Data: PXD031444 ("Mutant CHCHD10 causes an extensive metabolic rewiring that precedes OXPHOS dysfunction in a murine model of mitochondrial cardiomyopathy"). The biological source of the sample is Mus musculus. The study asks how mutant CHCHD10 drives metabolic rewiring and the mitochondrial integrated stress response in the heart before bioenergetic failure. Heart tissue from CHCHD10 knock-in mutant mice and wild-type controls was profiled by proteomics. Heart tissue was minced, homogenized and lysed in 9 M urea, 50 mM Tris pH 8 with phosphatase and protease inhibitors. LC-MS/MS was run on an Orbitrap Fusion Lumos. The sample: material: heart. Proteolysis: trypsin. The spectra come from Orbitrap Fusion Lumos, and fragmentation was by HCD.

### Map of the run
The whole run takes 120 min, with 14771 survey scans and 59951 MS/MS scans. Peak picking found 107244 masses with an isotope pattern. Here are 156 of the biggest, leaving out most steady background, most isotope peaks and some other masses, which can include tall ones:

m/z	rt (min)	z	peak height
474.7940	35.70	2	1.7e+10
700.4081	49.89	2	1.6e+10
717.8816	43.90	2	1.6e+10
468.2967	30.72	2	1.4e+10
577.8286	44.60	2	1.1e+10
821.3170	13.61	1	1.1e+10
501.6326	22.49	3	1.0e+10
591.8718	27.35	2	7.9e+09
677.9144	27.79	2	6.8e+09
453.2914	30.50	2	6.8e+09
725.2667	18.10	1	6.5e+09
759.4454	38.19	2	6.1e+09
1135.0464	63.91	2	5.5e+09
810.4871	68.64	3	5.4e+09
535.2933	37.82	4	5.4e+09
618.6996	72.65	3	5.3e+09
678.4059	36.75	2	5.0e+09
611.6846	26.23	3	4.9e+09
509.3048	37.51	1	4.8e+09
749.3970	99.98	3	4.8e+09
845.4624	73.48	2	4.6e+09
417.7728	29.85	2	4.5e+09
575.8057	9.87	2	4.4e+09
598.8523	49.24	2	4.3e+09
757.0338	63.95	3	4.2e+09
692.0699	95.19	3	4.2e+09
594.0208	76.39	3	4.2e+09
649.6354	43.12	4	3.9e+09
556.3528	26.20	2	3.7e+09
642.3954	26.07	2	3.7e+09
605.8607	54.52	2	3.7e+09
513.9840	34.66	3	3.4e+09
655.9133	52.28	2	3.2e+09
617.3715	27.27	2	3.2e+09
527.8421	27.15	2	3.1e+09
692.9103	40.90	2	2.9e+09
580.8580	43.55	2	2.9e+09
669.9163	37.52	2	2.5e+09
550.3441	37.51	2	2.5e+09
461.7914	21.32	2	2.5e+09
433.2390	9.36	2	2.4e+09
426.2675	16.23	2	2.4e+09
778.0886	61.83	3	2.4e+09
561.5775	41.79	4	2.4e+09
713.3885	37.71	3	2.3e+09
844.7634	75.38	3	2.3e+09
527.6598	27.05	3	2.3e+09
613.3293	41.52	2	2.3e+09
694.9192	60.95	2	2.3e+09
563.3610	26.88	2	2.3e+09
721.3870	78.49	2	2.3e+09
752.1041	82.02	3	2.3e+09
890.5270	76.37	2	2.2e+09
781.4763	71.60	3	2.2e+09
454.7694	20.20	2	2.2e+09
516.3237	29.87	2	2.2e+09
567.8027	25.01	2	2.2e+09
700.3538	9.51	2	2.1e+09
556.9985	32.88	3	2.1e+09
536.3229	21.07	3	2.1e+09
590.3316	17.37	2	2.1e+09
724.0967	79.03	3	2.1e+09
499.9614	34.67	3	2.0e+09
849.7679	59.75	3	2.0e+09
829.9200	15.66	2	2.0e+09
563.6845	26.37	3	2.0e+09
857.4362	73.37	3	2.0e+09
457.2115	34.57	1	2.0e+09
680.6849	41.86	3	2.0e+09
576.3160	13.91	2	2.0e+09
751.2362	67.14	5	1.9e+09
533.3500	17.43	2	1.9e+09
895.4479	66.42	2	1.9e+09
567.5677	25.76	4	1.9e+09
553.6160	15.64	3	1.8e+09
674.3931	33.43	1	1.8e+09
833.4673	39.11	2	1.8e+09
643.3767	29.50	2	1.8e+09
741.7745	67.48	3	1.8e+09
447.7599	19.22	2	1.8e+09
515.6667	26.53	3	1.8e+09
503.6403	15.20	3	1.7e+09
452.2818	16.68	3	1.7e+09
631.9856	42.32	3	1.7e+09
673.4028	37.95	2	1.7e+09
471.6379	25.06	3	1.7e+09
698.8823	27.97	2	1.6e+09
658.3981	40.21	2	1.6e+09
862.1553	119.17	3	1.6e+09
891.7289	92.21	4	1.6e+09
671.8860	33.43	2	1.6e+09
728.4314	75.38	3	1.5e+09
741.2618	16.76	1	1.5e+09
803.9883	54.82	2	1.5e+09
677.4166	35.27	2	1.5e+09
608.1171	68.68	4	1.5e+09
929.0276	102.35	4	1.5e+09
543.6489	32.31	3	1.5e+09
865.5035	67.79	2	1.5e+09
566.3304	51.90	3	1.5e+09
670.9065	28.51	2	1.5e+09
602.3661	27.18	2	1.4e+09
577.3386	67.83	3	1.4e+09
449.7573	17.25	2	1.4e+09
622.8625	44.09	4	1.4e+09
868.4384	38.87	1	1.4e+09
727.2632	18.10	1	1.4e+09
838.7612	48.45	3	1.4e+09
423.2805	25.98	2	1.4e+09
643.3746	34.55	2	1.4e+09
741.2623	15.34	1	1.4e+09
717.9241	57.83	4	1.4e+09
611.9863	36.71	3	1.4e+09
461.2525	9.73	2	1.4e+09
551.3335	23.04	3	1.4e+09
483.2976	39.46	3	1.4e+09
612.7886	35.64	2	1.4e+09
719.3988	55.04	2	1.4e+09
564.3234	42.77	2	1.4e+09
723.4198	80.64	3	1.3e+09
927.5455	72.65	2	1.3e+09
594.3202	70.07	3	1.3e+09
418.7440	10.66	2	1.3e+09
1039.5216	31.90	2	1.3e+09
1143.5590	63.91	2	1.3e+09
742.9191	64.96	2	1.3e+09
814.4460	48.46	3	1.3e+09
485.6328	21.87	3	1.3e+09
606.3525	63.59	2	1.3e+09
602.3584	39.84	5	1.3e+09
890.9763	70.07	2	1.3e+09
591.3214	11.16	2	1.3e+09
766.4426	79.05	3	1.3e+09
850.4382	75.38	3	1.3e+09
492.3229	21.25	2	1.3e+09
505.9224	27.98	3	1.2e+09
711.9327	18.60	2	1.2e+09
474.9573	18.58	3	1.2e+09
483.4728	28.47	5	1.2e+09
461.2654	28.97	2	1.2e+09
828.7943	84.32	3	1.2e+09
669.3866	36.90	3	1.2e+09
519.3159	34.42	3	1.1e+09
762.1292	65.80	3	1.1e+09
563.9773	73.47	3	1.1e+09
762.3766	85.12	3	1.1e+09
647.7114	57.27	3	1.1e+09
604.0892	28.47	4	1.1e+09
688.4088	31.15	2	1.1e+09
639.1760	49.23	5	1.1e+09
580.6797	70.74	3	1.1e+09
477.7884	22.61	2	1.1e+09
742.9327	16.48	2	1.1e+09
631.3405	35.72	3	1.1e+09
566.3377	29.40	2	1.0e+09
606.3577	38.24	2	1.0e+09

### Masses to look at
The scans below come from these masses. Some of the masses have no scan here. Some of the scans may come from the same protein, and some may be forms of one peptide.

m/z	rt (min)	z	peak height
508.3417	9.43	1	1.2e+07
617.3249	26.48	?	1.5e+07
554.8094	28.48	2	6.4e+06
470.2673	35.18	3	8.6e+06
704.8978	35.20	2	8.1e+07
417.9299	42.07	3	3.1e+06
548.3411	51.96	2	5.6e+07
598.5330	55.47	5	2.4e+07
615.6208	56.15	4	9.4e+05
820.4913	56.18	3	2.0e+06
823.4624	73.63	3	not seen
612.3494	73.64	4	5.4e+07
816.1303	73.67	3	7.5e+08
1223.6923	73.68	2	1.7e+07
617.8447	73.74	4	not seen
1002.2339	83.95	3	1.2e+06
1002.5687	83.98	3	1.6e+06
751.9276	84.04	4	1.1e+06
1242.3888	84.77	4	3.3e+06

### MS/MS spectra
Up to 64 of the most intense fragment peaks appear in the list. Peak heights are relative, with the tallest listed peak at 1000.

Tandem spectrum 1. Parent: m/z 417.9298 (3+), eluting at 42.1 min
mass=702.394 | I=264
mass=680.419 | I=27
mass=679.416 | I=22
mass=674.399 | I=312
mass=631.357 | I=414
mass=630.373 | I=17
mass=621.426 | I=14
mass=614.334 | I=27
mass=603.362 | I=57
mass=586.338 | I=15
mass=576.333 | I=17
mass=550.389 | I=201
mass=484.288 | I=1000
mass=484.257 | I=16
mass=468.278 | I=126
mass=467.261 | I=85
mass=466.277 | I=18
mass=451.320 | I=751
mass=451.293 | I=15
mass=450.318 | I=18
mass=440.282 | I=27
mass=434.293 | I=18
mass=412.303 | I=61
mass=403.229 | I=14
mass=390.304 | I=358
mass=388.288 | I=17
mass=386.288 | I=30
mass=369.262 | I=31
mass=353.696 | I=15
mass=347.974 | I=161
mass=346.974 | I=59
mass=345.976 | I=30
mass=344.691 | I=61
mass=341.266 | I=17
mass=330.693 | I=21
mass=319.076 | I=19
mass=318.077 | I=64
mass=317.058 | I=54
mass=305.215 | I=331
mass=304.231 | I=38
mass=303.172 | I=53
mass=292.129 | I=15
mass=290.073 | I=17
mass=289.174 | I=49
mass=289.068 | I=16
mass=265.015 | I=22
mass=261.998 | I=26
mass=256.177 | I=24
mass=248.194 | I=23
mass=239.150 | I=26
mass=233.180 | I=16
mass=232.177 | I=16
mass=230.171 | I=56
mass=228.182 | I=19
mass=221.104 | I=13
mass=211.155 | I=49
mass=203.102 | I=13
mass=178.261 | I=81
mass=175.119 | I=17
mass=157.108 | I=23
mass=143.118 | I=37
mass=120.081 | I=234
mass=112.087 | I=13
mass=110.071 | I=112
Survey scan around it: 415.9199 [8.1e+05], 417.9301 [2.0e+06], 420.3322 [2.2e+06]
Top candidate: RVIDFAVK[+304.2071]
Confidence: 99%
Protein: Electron transfer flavoprotein subunit beta (Etfb, Q9DCW4)
Peak identities: 484.29 is b4; 451.32 is y1; 631.36 is b5; 305.22 is intact tag; 674.40 is a6; 702.39 is b6; 120.08 is b2-NH3 2+; 550.39 is y2; 467.26 is b4-NH3; 603.36 is a5; 369.26 is b3; 614.33 is b5-NH3; 239.15 is b2-NH3; 256.18 is b2; 228.18 is a2; 466.28 is b4-H2O; 434.29 is y1-NH3; 341.27 is a3; 621.43 is y3; 112.09 is Imm-R-NH3

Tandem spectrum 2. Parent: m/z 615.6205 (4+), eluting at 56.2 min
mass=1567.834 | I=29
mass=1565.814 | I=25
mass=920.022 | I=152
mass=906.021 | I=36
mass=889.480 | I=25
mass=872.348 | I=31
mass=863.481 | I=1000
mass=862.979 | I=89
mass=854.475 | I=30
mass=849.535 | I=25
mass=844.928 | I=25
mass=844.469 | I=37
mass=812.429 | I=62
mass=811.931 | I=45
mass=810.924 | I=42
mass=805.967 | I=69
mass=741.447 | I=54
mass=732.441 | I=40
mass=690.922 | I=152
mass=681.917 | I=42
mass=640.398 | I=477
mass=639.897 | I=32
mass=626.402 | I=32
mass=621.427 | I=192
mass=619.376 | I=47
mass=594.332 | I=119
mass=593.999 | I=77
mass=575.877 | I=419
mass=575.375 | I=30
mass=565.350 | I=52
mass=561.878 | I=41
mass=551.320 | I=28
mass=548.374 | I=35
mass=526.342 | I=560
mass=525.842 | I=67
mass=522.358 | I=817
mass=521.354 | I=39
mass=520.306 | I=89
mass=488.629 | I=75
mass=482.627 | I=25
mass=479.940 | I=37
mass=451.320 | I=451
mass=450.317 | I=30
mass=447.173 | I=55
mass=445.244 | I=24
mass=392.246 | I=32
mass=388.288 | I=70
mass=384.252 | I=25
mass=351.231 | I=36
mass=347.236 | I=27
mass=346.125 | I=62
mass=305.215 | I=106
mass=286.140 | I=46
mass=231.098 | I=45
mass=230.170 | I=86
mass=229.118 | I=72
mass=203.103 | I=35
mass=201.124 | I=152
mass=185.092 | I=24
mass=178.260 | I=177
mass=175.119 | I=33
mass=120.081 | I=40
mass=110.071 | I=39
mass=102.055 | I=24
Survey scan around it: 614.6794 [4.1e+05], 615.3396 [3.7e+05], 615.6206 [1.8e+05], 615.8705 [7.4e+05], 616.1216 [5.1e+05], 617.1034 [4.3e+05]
Top candidate: [+304.2071]-SAGVK[+304.2071]VETTEDLVAK[+304.2071]
Confidence: 99%
Protein: Electron transfer flavoprotein subunit beta (Etfb, Q9DCW4)
Peak identities: 863.48 is b11 2+; 522.36 is y2; 526.34 is b5 2+; 640.40 is b7 2+; 451.32 is y1; 575.88 is b6 2+; 621.43 is y3; 201.12 is int. VE-CO; 690.92 is b8 2+; 920.02 is b12 2+; 305.22 is intact tag; 520.31 is b3; 229.12 is int. VE; 805.97 is b10 2+; 346.13 is int. TED; 447.17 is int. TTED; 741.45 is b9 2+; 619.38 is b4; 231.10 is int. ET; 681.92 is b8-H2O 2+; 732.44 is b9-H2O 2+; 203.10 is int. TT; 392.25 is b1; 854.48 is b11-H2O 2+; 849.54 is y5; 102.06 is Imm-E; 185.09 is int. TT-H2O

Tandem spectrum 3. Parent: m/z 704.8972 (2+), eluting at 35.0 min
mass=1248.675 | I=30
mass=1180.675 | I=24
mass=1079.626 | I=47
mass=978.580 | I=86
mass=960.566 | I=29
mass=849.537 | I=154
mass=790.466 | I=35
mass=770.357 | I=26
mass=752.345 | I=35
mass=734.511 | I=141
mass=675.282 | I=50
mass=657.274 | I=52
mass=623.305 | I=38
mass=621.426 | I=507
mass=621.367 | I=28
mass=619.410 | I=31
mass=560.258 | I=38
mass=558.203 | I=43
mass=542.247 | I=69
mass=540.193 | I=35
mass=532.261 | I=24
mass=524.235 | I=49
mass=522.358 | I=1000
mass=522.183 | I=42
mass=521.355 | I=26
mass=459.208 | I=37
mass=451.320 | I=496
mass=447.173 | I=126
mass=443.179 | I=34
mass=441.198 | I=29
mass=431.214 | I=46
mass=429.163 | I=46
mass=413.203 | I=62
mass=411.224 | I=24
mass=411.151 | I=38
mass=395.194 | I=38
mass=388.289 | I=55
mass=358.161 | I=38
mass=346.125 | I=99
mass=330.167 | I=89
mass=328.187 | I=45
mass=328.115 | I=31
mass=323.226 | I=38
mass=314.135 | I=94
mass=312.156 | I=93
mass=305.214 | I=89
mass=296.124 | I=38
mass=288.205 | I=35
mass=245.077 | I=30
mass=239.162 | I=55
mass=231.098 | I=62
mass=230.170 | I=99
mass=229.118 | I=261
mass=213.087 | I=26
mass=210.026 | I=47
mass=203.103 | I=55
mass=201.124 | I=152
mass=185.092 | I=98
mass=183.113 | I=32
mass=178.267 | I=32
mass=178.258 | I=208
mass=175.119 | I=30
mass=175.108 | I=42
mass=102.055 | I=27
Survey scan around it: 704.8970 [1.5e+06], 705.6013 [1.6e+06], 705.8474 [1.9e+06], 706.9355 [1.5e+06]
Relative to scan 2, this peptide measures about 1050.67 Da lighter. Recurring here: scan 2's y1, y2, y3 and y5.
Top candidate: VETTEDLVAK[+304.2071]
Confidence: 99%
Protein: Electron transfer flavoprotein subunit beta (Etfb, Q9DCW4)
Peak identities: 522.36 is y2; 621.43 is y3; 451.32 is y1; 229.12 is b2; 849.54 is y5; 201.12 is a2; 734.51 is y4; 447.17 is int. TTED; 346.13 is int. TED; 185.09 is int. TT-H2O; 312.16 is b3-H2O; 305.21 is intact tag; 330.17 is b3; 978.58 is y6; 542.25 is b5-H2O; 413.20 is b4-H2O; 231.10 is int. ET; 203.10 is int. TT; 657.27 is b6-H2O; 675.28 is b6; 1079.63 is y7; 431.21 is b4; 328.19 is int. DLV; 175.11 is int. TT-CO; 358.16 is int. EDL; 560.26 is b5; 459.21 is int. TEDL; 328.12 is int. TED-H2O; 245.08 is int. ED; 960.57 is y6-H2O; 102.06 is Imm-E; 213.09 is int. ET-H2O; 770.36 is b7-H2O; 532.26 is a5; 1180.68 is y8

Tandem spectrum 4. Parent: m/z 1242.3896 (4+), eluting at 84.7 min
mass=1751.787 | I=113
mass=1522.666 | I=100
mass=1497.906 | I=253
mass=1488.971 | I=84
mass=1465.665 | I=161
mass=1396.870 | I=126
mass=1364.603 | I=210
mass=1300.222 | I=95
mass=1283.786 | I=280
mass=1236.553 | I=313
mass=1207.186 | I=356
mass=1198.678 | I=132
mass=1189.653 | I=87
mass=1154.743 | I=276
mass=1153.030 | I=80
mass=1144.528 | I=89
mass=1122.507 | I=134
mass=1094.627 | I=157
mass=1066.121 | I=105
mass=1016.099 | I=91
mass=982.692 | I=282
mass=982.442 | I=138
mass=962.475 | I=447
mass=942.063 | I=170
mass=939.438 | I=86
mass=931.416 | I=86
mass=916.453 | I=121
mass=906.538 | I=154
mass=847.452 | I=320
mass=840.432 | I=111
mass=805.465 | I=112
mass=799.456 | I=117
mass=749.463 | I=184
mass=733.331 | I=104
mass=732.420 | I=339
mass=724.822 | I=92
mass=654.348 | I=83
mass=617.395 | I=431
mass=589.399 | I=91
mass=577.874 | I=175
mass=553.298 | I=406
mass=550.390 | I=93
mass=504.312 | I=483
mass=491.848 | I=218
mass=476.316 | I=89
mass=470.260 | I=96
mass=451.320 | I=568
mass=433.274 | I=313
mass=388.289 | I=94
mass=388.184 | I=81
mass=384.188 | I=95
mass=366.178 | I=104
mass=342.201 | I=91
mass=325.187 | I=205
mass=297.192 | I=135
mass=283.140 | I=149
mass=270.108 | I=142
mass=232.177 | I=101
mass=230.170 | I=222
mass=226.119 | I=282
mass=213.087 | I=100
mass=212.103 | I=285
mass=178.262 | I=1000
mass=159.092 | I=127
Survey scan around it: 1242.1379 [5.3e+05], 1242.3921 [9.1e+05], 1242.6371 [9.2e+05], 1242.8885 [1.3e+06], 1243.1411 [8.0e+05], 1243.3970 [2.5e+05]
Top candidate: [+304.2071]-QAIDDDC[+57.0215]NQTGQM[+15.9949]TAGLLDWPQGTFASQVTLEGDK[+304.2071]VK[+304.2071]
Confidence: 90%
Protein: Electron transfer flavoprotein subunit beta (Etfb, Q9DCW4)
Peak identities: 451.32 is y1; 504.31 is b2; 962.48 is b6; 617.40 is b3; 1207.19 is y17 2+; 732.42 is b4; 847.45 is b5; 433.27 is b1; 1236.55 is b8; 226.12 is int. PQ; 982.69 is y3; 1283.79 is y6; 1154.74 is y5; 1497.91 is y8; 491.85 is y3 2+; 1364.60 is b9; 749.46 is y8 2+; 577.87 is y5 2+; 942.06 is y12 2+; 1465.67 is b10; 1094.63 is y15 2+; 906.54 is y11 2+; 283.14 is int. PQG; 1122.51 is b7; 1198.68 is y17-NH3 2+; 159.09 is Imm-W; 1396.87 is y7; 1066.12 is y14 2+; 1522.67 is b11; 1300.22 is y18 2+; 384.19 is int. PQGT; 550.39 is y2; 589.40 is a3; 342.20 is int. LLD; 476.32 is a2

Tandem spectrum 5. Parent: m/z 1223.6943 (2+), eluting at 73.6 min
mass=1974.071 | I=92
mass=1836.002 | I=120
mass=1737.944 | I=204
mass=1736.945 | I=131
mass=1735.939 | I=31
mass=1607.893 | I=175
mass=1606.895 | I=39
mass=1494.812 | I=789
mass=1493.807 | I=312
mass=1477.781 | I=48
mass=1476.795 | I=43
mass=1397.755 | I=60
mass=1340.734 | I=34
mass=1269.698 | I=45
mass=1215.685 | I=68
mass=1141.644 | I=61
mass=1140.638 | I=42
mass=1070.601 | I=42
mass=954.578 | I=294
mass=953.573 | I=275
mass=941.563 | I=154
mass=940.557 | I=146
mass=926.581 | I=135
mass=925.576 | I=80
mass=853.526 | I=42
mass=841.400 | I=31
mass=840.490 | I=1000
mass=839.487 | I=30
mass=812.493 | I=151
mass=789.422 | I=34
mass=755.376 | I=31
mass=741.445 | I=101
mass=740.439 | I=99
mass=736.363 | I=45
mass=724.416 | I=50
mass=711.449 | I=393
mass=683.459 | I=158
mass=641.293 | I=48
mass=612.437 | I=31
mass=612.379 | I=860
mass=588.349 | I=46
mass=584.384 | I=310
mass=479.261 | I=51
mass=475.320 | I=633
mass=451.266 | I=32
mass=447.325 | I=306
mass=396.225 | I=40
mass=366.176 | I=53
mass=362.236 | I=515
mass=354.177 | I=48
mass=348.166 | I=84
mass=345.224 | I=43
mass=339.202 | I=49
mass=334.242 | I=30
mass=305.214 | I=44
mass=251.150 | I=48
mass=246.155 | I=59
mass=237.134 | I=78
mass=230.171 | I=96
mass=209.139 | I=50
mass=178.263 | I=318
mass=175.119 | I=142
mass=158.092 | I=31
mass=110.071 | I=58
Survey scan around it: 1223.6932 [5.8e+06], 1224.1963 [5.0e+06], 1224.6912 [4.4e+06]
Top candidate: [+304.2071]-GIHVEIPGAQAESLGPLQVAR
Confidence: 99%
Protein: Electron transfer flavoprotein subunit beta (Etfb, Q9DCW4)
Peak identities: 840.49 is b5; 612.38 is b3; 475.32 is b2; 362.24 is b1; 711.45 is b4; 1493.81 is y15; 584.38 is a3; 447.33 is a2; 954.58 is b6 13C; 953.57 is b6; 941.56 is y9 13C; 812.49 is a5; 940.56 is y9; 175.12 is y1; 740.44 is y7; 348.17 is int. HVE-H2O; 925.58 is a6; 237.13 is int. HV; 246.16 is y2; 110.07 is Imm-H; 366.18 is int. HVE; 479.26 is int. IHVE; 209.14 is int. HV-CO; 339.20 is int. PLQ; 251.15 is int. IH; 354.18 is int. PGAQ; 305.21 is intact tag; 345.22 is y3; 1140.64 is y11; 853.53 is y8; 396.23 is int. GPLQ; 1606.90 is y16; 158.09 is y1-NH3; 1735.94 is y17; 334.24 is a1

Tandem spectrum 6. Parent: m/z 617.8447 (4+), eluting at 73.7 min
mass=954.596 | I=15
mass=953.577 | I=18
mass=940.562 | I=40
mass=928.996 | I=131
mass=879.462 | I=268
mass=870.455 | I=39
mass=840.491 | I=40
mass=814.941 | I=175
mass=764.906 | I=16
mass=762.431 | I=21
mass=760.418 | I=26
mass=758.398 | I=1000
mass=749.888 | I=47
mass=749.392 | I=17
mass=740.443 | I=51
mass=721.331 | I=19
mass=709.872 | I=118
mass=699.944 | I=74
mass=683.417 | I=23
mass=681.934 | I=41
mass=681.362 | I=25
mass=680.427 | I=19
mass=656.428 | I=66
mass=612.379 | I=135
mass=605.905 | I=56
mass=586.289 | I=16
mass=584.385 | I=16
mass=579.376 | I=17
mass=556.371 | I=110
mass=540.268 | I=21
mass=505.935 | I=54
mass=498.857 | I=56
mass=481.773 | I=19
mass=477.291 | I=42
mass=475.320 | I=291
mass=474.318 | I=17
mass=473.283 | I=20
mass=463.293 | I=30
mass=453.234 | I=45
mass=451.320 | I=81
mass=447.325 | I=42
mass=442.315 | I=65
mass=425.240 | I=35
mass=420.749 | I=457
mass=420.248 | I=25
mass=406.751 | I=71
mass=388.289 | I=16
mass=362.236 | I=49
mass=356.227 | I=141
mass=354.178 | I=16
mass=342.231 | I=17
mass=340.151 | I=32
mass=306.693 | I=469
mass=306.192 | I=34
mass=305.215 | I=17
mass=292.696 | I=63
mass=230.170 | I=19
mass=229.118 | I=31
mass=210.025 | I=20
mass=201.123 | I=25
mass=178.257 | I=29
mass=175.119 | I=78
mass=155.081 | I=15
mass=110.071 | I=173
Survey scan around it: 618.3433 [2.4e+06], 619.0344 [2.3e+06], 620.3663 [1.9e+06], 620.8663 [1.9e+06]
Relative to scan 5, this peptide measures about 21.98 Da heavier. Shared peaks include that scan's b1, b2, b3, b5, b6, y1, y7 and y9.
Top candidate: [+304.2071]-GIHVEIPGAQAESLGPLQVAR + a sodium ion in place of a proton (+21.982 Da) (site open)
Confidence: 90%
Protein: Electron transfer flavoprotein subunit beta (Etfb, Q9DCW4)
Peak identities: 758.40 is y15 2+; 306.69 is b3 2+; 420.75 is b5 2+; 475.32 is b2; 879.46 is y17 2+; 814.94 is y16 2+; 110.07 is Imm-H; 356.23 is b4 2+; 612.38 is b3; 929.00 is y18 2+; 709.87 is y14 2+; 175.12 is y1; 740.44 is y7; 362.24 is b1; 749.89 is y15-NH3 2+; 477.29 is b6 2+; 447.33 is a2; 840.49 is b5; 940.56 is y9; 870.46 is y17-H2O 2+; 229.12 is int. VE; 201.12 is int. SL; 681.36 is y13 2+; 683.42 is y6; 473.28 is y4; 953.58 is b6; 749.39 is y15-H2O 2+; 305.22 is intact tag; 764.91 is b12 2+; 354.18 is int. PGAQ; 584.39 is a3; 155.08 is int. PG

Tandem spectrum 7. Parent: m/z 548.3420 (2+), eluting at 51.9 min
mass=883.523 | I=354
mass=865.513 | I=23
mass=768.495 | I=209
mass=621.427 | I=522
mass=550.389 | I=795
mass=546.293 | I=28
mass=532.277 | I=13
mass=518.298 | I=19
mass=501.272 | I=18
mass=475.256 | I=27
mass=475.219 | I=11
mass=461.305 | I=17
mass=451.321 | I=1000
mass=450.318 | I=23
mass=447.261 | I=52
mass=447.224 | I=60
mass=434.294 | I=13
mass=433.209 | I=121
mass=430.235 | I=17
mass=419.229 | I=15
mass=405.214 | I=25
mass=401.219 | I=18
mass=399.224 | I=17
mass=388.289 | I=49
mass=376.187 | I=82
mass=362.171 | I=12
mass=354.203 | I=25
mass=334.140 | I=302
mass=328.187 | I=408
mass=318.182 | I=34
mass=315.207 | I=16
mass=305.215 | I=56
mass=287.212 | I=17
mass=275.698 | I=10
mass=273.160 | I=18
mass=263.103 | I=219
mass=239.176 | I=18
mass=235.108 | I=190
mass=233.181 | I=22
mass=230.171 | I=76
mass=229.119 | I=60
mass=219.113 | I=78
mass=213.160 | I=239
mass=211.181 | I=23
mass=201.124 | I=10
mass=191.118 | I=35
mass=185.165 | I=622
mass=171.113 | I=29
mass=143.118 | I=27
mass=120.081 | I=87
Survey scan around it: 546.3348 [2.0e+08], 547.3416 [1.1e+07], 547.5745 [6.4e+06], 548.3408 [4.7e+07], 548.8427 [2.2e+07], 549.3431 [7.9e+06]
Compared with scan 1, this peptide measures about 156.10 Da lighter. The peaks in common include scan 1's y1, y2 and y3. Shifted by that mass: scan 1's b3 to 213.16 (b2 here), b4 to 328.19 (b3 here), b5 to 475.26 (b4 here), b6 to 546.29 (b5 here).
Top candidate: VIDFAVK[+304.2071]
Confidence: 98%
Protein: Electron transfer flavoprotein subunit beta (Etfb, Q9DCW4)
Peak identities: 451.32 is y1; 550.39 is y2; 185.17 is a2; 621.43 is y3; 328.19 is b3; 883.52 is y5; 334.14 is int. DFA; 213.16 is b2; 263.10 is int. DF; 768.50 is y4; 235.11 is int. DF-CO; 433.21 is int. DFAV; 120.08 is Imm-F; 376.19 is int. IDF; 219.11 is int. FA; 447.22 is int. IDFA; 229.12 is int. ID; 305.22 is intact tag; 447.26 is a4; 191.12 is int. FA-CO; 318.18 is int. FAV; 171.11 is int. AV; 546.29 is b5; 475.26 is b4; 143.12 is int. AV-CO; 865.51 is y5-H2O; 518.30 is a5; 434.29 is y1-NH3; 201.12 is int. ID-CO

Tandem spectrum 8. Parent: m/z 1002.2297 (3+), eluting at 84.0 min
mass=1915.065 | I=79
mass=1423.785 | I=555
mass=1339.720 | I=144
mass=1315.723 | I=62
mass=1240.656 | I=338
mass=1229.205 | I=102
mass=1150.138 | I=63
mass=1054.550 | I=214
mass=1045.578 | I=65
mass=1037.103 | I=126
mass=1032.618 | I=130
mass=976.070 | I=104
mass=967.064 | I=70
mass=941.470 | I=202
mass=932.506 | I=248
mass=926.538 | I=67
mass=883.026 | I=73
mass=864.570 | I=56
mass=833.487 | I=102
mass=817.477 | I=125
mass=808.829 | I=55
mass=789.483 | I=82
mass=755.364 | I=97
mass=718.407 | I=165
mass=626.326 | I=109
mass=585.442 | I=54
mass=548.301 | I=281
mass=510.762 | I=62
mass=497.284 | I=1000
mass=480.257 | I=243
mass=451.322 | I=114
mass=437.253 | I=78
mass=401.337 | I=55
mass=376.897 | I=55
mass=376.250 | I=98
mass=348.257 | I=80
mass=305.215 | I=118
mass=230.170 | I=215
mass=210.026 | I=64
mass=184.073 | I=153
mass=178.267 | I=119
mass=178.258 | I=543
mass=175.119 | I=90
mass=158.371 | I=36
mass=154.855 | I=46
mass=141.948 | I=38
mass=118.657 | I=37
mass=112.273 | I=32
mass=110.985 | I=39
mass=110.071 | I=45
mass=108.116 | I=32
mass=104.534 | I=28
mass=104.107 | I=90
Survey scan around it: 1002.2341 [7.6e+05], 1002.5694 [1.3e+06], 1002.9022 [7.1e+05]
Top candidate: [+304.2071]-AGDLGVDLTSK[+304.2071]VSVISVEEPPQR
Confidence: 99%
Protein: Electron transfer flavoprotein subunit beta (Etfb, Q9DCW4)
Peak identities: 497.28 is y4; 1240.66 is y11; 548.30 is b3; 932.51 is b7; 480.26 is y4-NH3; 1054.55 is y9; 941.47 is y8; 718.41 is b5; 1339.72 is y12; 1032.62 is b15 2+; 1037.10 is y16 2+; 817.48 is b6; 305.22 is intact tag; 626.33 is y5; 976.07 is b14 2+; 1229.21 is y20 2+; 833.49 is b11 2+; 376.25 is b1; 755.36 is y6; 175.12 is y1; 789.48 is a6; 348.26 is a1; 883.03 is b12 2+; 967.06 is b14-H2O 2+; 926.54 is b13 2+; 1045.58 is b8

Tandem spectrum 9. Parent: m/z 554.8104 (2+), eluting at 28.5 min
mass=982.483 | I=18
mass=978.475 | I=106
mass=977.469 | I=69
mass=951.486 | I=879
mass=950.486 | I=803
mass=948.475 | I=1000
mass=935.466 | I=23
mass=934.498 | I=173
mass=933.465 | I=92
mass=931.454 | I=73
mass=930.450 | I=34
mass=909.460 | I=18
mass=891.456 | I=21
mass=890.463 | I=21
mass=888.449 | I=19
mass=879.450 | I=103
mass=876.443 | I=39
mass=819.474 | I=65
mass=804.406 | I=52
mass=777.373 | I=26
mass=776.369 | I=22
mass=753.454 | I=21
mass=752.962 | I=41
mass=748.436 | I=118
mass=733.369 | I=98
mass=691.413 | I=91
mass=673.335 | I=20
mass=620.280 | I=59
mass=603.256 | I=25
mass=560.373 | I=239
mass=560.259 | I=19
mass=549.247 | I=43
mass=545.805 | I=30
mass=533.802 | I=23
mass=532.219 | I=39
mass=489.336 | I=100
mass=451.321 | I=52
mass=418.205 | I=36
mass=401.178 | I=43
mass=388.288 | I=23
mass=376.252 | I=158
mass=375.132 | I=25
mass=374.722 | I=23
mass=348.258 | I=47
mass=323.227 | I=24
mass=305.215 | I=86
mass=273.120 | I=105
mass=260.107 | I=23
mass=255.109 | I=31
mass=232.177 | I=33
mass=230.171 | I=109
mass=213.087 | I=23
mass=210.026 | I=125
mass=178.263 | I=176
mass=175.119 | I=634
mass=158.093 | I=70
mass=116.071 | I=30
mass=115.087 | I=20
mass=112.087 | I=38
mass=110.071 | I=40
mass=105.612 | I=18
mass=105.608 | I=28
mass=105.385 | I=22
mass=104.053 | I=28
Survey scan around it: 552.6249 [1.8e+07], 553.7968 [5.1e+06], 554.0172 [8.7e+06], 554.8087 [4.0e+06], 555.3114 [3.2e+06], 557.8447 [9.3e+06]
Top candidate: [+304.2071]-ALAMGADR
Confidence: 99%
Protein: Electron transfer flavoprotein subunit beta (Etfb, Q9DCW4)
Peak identities: 175.12 is y1; 560.37 is b3; 934.50 is b7; 376.25 is b1; 748.44 is b5; 273.12 is y2-NH3; 489.34 is b2; 733.37 is y7; 691.41 is b4; 305.22 is intact tag; 158.09 is y1-NH3; 819.47 is b6; 620.28 is y6; 348.26 is a1; 401.18 is y4-NH3; 549.25 is y5; 532.22 is y5-NH3; 112.09 is Imm-R-NH3; 418.21 is y4; 545.81 is precursor-H2O 2+; 104.05 is Imm-M; 603.26 is y6-NH3; 375.13 is int. MGAD; 260.11 is int. AMG

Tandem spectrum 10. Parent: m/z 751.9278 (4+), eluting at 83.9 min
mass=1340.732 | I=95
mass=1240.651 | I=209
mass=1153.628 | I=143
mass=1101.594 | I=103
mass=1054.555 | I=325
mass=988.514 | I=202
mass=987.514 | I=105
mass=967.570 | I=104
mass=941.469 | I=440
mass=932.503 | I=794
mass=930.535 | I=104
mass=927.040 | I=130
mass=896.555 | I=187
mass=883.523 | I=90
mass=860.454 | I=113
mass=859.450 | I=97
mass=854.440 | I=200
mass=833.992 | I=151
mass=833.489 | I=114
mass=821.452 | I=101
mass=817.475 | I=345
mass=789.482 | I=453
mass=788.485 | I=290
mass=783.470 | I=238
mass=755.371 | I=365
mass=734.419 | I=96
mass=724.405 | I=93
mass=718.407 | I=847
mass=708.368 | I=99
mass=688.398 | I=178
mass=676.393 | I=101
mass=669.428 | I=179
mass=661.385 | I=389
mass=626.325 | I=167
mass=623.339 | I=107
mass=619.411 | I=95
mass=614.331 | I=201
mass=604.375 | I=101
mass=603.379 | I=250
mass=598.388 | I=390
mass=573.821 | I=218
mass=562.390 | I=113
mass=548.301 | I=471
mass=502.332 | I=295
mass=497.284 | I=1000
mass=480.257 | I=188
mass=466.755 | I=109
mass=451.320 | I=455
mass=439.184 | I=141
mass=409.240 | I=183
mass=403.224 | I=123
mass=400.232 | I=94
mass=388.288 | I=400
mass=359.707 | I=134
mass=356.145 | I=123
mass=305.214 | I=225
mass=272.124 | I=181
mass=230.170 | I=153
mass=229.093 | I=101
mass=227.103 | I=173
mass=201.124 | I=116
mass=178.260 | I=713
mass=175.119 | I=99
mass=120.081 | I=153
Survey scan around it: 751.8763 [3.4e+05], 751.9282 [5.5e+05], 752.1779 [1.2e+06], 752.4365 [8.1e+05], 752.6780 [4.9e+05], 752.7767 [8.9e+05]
Same neutral mass as scan 8, at another charge and at about the same time. Recurring here: that scan's b11 2+, y1, y4, y5, y6, y8, y9 and y11.
Top candidate: [+304.2071]-AGDLGVDLTSK[+304.2071]VSVISVEEPPQR
Confidence: 99%
Protein: Electron transfer flavoprotein subunit beta (Etfb, Q9DCW4)
Peak identities: 497.28 is y4; 718.41 is b5; 932.50 is b7; 548.30 is b3; 789.48 is a6; 941.47 is y8; 661.39 is b4; 755.37 is y6; 817.48 is b6; 1054.56 is y9; 305.21 is intact tag; 1240.65 is y11; 854.44 is y7; 480.26 is y4-NH3; 272.12 is int. GVD; 227.10 is int. EP; 626.33 is y5; 833.99 is b11 2+ 13C; 1153.63 is y10; 356.15 is int. EEP; 201.12 is int. IS; 833.49 is b11 2+; 175.12 is y1; 619.41 is int. SK[+304.2071]V; 400.23 is y3

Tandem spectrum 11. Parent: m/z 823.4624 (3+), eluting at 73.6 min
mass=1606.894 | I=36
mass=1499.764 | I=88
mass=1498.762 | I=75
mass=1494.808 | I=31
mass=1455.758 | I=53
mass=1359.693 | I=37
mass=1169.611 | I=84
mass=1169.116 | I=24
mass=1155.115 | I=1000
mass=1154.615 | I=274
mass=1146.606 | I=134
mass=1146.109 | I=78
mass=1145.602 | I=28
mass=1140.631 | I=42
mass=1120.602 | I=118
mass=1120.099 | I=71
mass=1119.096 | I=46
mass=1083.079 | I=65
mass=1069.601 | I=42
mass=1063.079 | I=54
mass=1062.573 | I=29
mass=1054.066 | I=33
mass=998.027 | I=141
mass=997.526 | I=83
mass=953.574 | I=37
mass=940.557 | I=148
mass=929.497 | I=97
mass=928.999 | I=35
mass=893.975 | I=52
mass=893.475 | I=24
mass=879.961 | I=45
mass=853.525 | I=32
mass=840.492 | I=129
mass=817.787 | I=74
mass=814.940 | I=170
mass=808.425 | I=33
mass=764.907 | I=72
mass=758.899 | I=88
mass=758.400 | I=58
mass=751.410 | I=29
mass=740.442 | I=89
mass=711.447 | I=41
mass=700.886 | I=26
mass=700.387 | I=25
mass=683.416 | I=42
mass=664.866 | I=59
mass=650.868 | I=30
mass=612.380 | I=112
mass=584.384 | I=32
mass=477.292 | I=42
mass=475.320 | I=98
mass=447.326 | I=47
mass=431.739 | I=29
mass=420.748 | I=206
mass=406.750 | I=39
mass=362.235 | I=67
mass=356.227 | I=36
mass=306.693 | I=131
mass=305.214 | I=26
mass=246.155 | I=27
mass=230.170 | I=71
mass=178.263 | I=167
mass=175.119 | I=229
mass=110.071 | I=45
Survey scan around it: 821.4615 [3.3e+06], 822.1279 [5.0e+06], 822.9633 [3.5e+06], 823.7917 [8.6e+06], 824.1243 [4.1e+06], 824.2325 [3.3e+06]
Top candidate: no reliable match

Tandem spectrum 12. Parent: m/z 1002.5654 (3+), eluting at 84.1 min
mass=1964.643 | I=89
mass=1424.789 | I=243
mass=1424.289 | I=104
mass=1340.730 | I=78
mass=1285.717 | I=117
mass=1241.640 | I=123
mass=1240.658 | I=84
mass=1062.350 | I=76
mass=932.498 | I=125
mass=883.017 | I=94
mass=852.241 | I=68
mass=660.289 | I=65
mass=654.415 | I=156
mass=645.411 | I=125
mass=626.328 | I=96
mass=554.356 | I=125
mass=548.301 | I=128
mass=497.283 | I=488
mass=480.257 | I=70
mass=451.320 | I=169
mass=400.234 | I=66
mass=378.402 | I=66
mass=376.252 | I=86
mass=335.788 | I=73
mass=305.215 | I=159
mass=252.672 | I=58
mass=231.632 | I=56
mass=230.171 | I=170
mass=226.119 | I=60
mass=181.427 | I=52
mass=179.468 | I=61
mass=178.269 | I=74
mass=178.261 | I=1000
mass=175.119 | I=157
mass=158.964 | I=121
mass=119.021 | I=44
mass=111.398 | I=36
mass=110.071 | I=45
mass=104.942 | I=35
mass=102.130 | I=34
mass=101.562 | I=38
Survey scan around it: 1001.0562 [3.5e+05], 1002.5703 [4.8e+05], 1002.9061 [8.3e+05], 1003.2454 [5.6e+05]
Top candidate: [+304.2071]-AGDLGVDLTSK[+304.2071]VSVISVEEPPQR via the M+1 peak
Confidence: 90%
Protein: Electron transfer flavoprotein subunit beta (Etfb, Q9DCW4)
Peak identities: 497.28 is y4; 305.22 is intact tag; 175.12 is y1; 548.30 is b3; 932.50 is b7; 626.33 is y5; 883.02 is b12 2+; 376.25 is b1; 1240.66 is y11; 480.26 is y4-NH3; 400.23 is y3

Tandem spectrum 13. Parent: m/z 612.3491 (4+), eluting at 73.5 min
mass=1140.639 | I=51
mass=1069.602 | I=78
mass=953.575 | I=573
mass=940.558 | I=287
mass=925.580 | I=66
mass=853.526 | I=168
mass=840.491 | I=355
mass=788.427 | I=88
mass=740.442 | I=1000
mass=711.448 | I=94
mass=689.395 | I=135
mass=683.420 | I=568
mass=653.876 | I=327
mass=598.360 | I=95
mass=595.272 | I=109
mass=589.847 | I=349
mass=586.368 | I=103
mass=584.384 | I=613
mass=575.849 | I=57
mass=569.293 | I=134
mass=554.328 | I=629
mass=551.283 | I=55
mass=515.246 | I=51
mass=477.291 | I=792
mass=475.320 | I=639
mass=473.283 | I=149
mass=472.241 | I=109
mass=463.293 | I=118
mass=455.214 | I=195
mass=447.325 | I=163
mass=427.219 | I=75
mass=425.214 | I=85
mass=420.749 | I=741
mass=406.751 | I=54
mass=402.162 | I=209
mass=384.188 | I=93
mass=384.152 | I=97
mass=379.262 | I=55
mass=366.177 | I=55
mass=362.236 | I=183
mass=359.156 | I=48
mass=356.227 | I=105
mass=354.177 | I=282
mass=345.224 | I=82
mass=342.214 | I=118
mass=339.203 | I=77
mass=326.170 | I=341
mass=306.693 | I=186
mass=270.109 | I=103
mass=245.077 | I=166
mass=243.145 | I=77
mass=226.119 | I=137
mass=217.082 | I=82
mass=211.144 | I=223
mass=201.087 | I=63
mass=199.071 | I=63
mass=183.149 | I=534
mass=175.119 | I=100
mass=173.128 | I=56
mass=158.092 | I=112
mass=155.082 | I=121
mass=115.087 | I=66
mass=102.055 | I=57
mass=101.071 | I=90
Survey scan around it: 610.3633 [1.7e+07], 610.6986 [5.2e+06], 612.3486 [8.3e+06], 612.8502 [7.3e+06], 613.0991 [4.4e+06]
The same neutral mass as scan 5, in a different charge state and at about the same time. Shared peaks include scan 5's b5, b6, y1, y3, y7, y8, y9 and y11.
Top candidate: [+304.2071]-GIHVEIPGAQAESLGPLQVAR
Confidence: 99%
Protein: Electron transfer flavoprotein subunit beta (Etfb, Q9DCW4)
Peak identities: 740.44 is y7; 477.29 is b6 2+; 420.75 is b5 2+; 475.32 is b2; 554.33 is b8 2+; 584.38 is a3; 953.58 is b6; 683.42 is y6; 183.15 is int. IP-CO; 840.49 is b5; 589.85 is b9 2+; 653.88 is b10 2+; 940.56 is y9; 354.18 is int. PGAQ; 211.14 is int. IP; 306.69 is b3 2+; 362.24 is b1; 853.53 is y8; 447.33 is a2; 473.28 is y4; 226.12 is int. PGA; 689.40 is b11 2+; 155.08 is int. PG; 342.21 is y6 2+; 158.09 is y1-NH3; 356.23 is b4 2+; 586.37 is y5; 175.12 is y1; 711.45 is b4; 101.07 is Imm-Q; 788.43 is b13-H2O 2+; 425.21 is int. PGAQA; 217.08 is int. ES; 345.22 is y3; 1069.60 is y10; 339.20 is int. PLQ; 925.58 is a6; 201.09 is int. AE; 199.07 is int. ES-H2O; 102.06 is Imm-E; 366.18 is int. HVE; 1140.64 is y11

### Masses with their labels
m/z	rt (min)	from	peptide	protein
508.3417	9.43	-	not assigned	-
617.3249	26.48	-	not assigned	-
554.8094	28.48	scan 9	[+304.2071]-ALAMGADR	Etfb
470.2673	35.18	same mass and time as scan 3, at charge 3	VETTEDLVAK[+304.2071]	Etfb
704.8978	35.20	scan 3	VETTEDLVAK[+304.2071]	Etfb
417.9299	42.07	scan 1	RVIDFAVK[+304.2071]	Etfb
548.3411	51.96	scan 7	VIDFAVK[+304.2071]	Etfb
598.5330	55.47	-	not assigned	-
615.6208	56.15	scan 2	[+304.2071]-SAGVK[+304.2071]VETTEDLVAK[+304.2071]	Etfb
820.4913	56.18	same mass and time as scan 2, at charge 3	[+304.2071]-SAGVK[+304.2071]VETTEDLVAK[+304.2071]	Etfb
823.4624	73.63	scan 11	not assigned	-
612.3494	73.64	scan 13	[+304.2071]-GIHVEIPGAQAESLGPLQVAR	Etfb
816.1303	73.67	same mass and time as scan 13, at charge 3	[+304.2071]-GIHVEIPGAQAESLGPLQVAR	Etfb
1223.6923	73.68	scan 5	[+304.2071]-GIHVEIPGAQAESLGPLQVAR	Etfb
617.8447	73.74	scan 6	[+304.2071]-GIHVEIPGAQAESLGPLQVAR with a sodium ion in place of a proton (+21.982 Da); the site is not settled	Etfb
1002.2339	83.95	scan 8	[+304.2071]-AGDLGVDLTSK[+304.2071]VSVISVEEPPQR	Etfb
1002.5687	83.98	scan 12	[+304.2071]-AGDLGVDLTSK[+304.2071]VSVISVEEPPQR via the M+1 peak	Etfb
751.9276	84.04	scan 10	[+304.2071]-AGDLGVDLTSK[+304.2071]VSVISVEEPPQR	Etfb
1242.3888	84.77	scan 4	[+304.2071]-QAIDDDC[+57.0215]NQTGQM[+15.9949]TAGLLDWPQGTFASQVTLEGDK[+304.2071]VK[+304.2071]	Etfb

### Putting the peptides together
- Scans 1, 2, 3, 4, 5, 6, 7, 8, 9, 10, 12 and 13: 8 peptides of Electron transfer flavoprotein subunit beta (Etfb, Q9DCW4). These scans cover residues 12-19, 78-106, 125-161 and 211-248 of its 255 residues.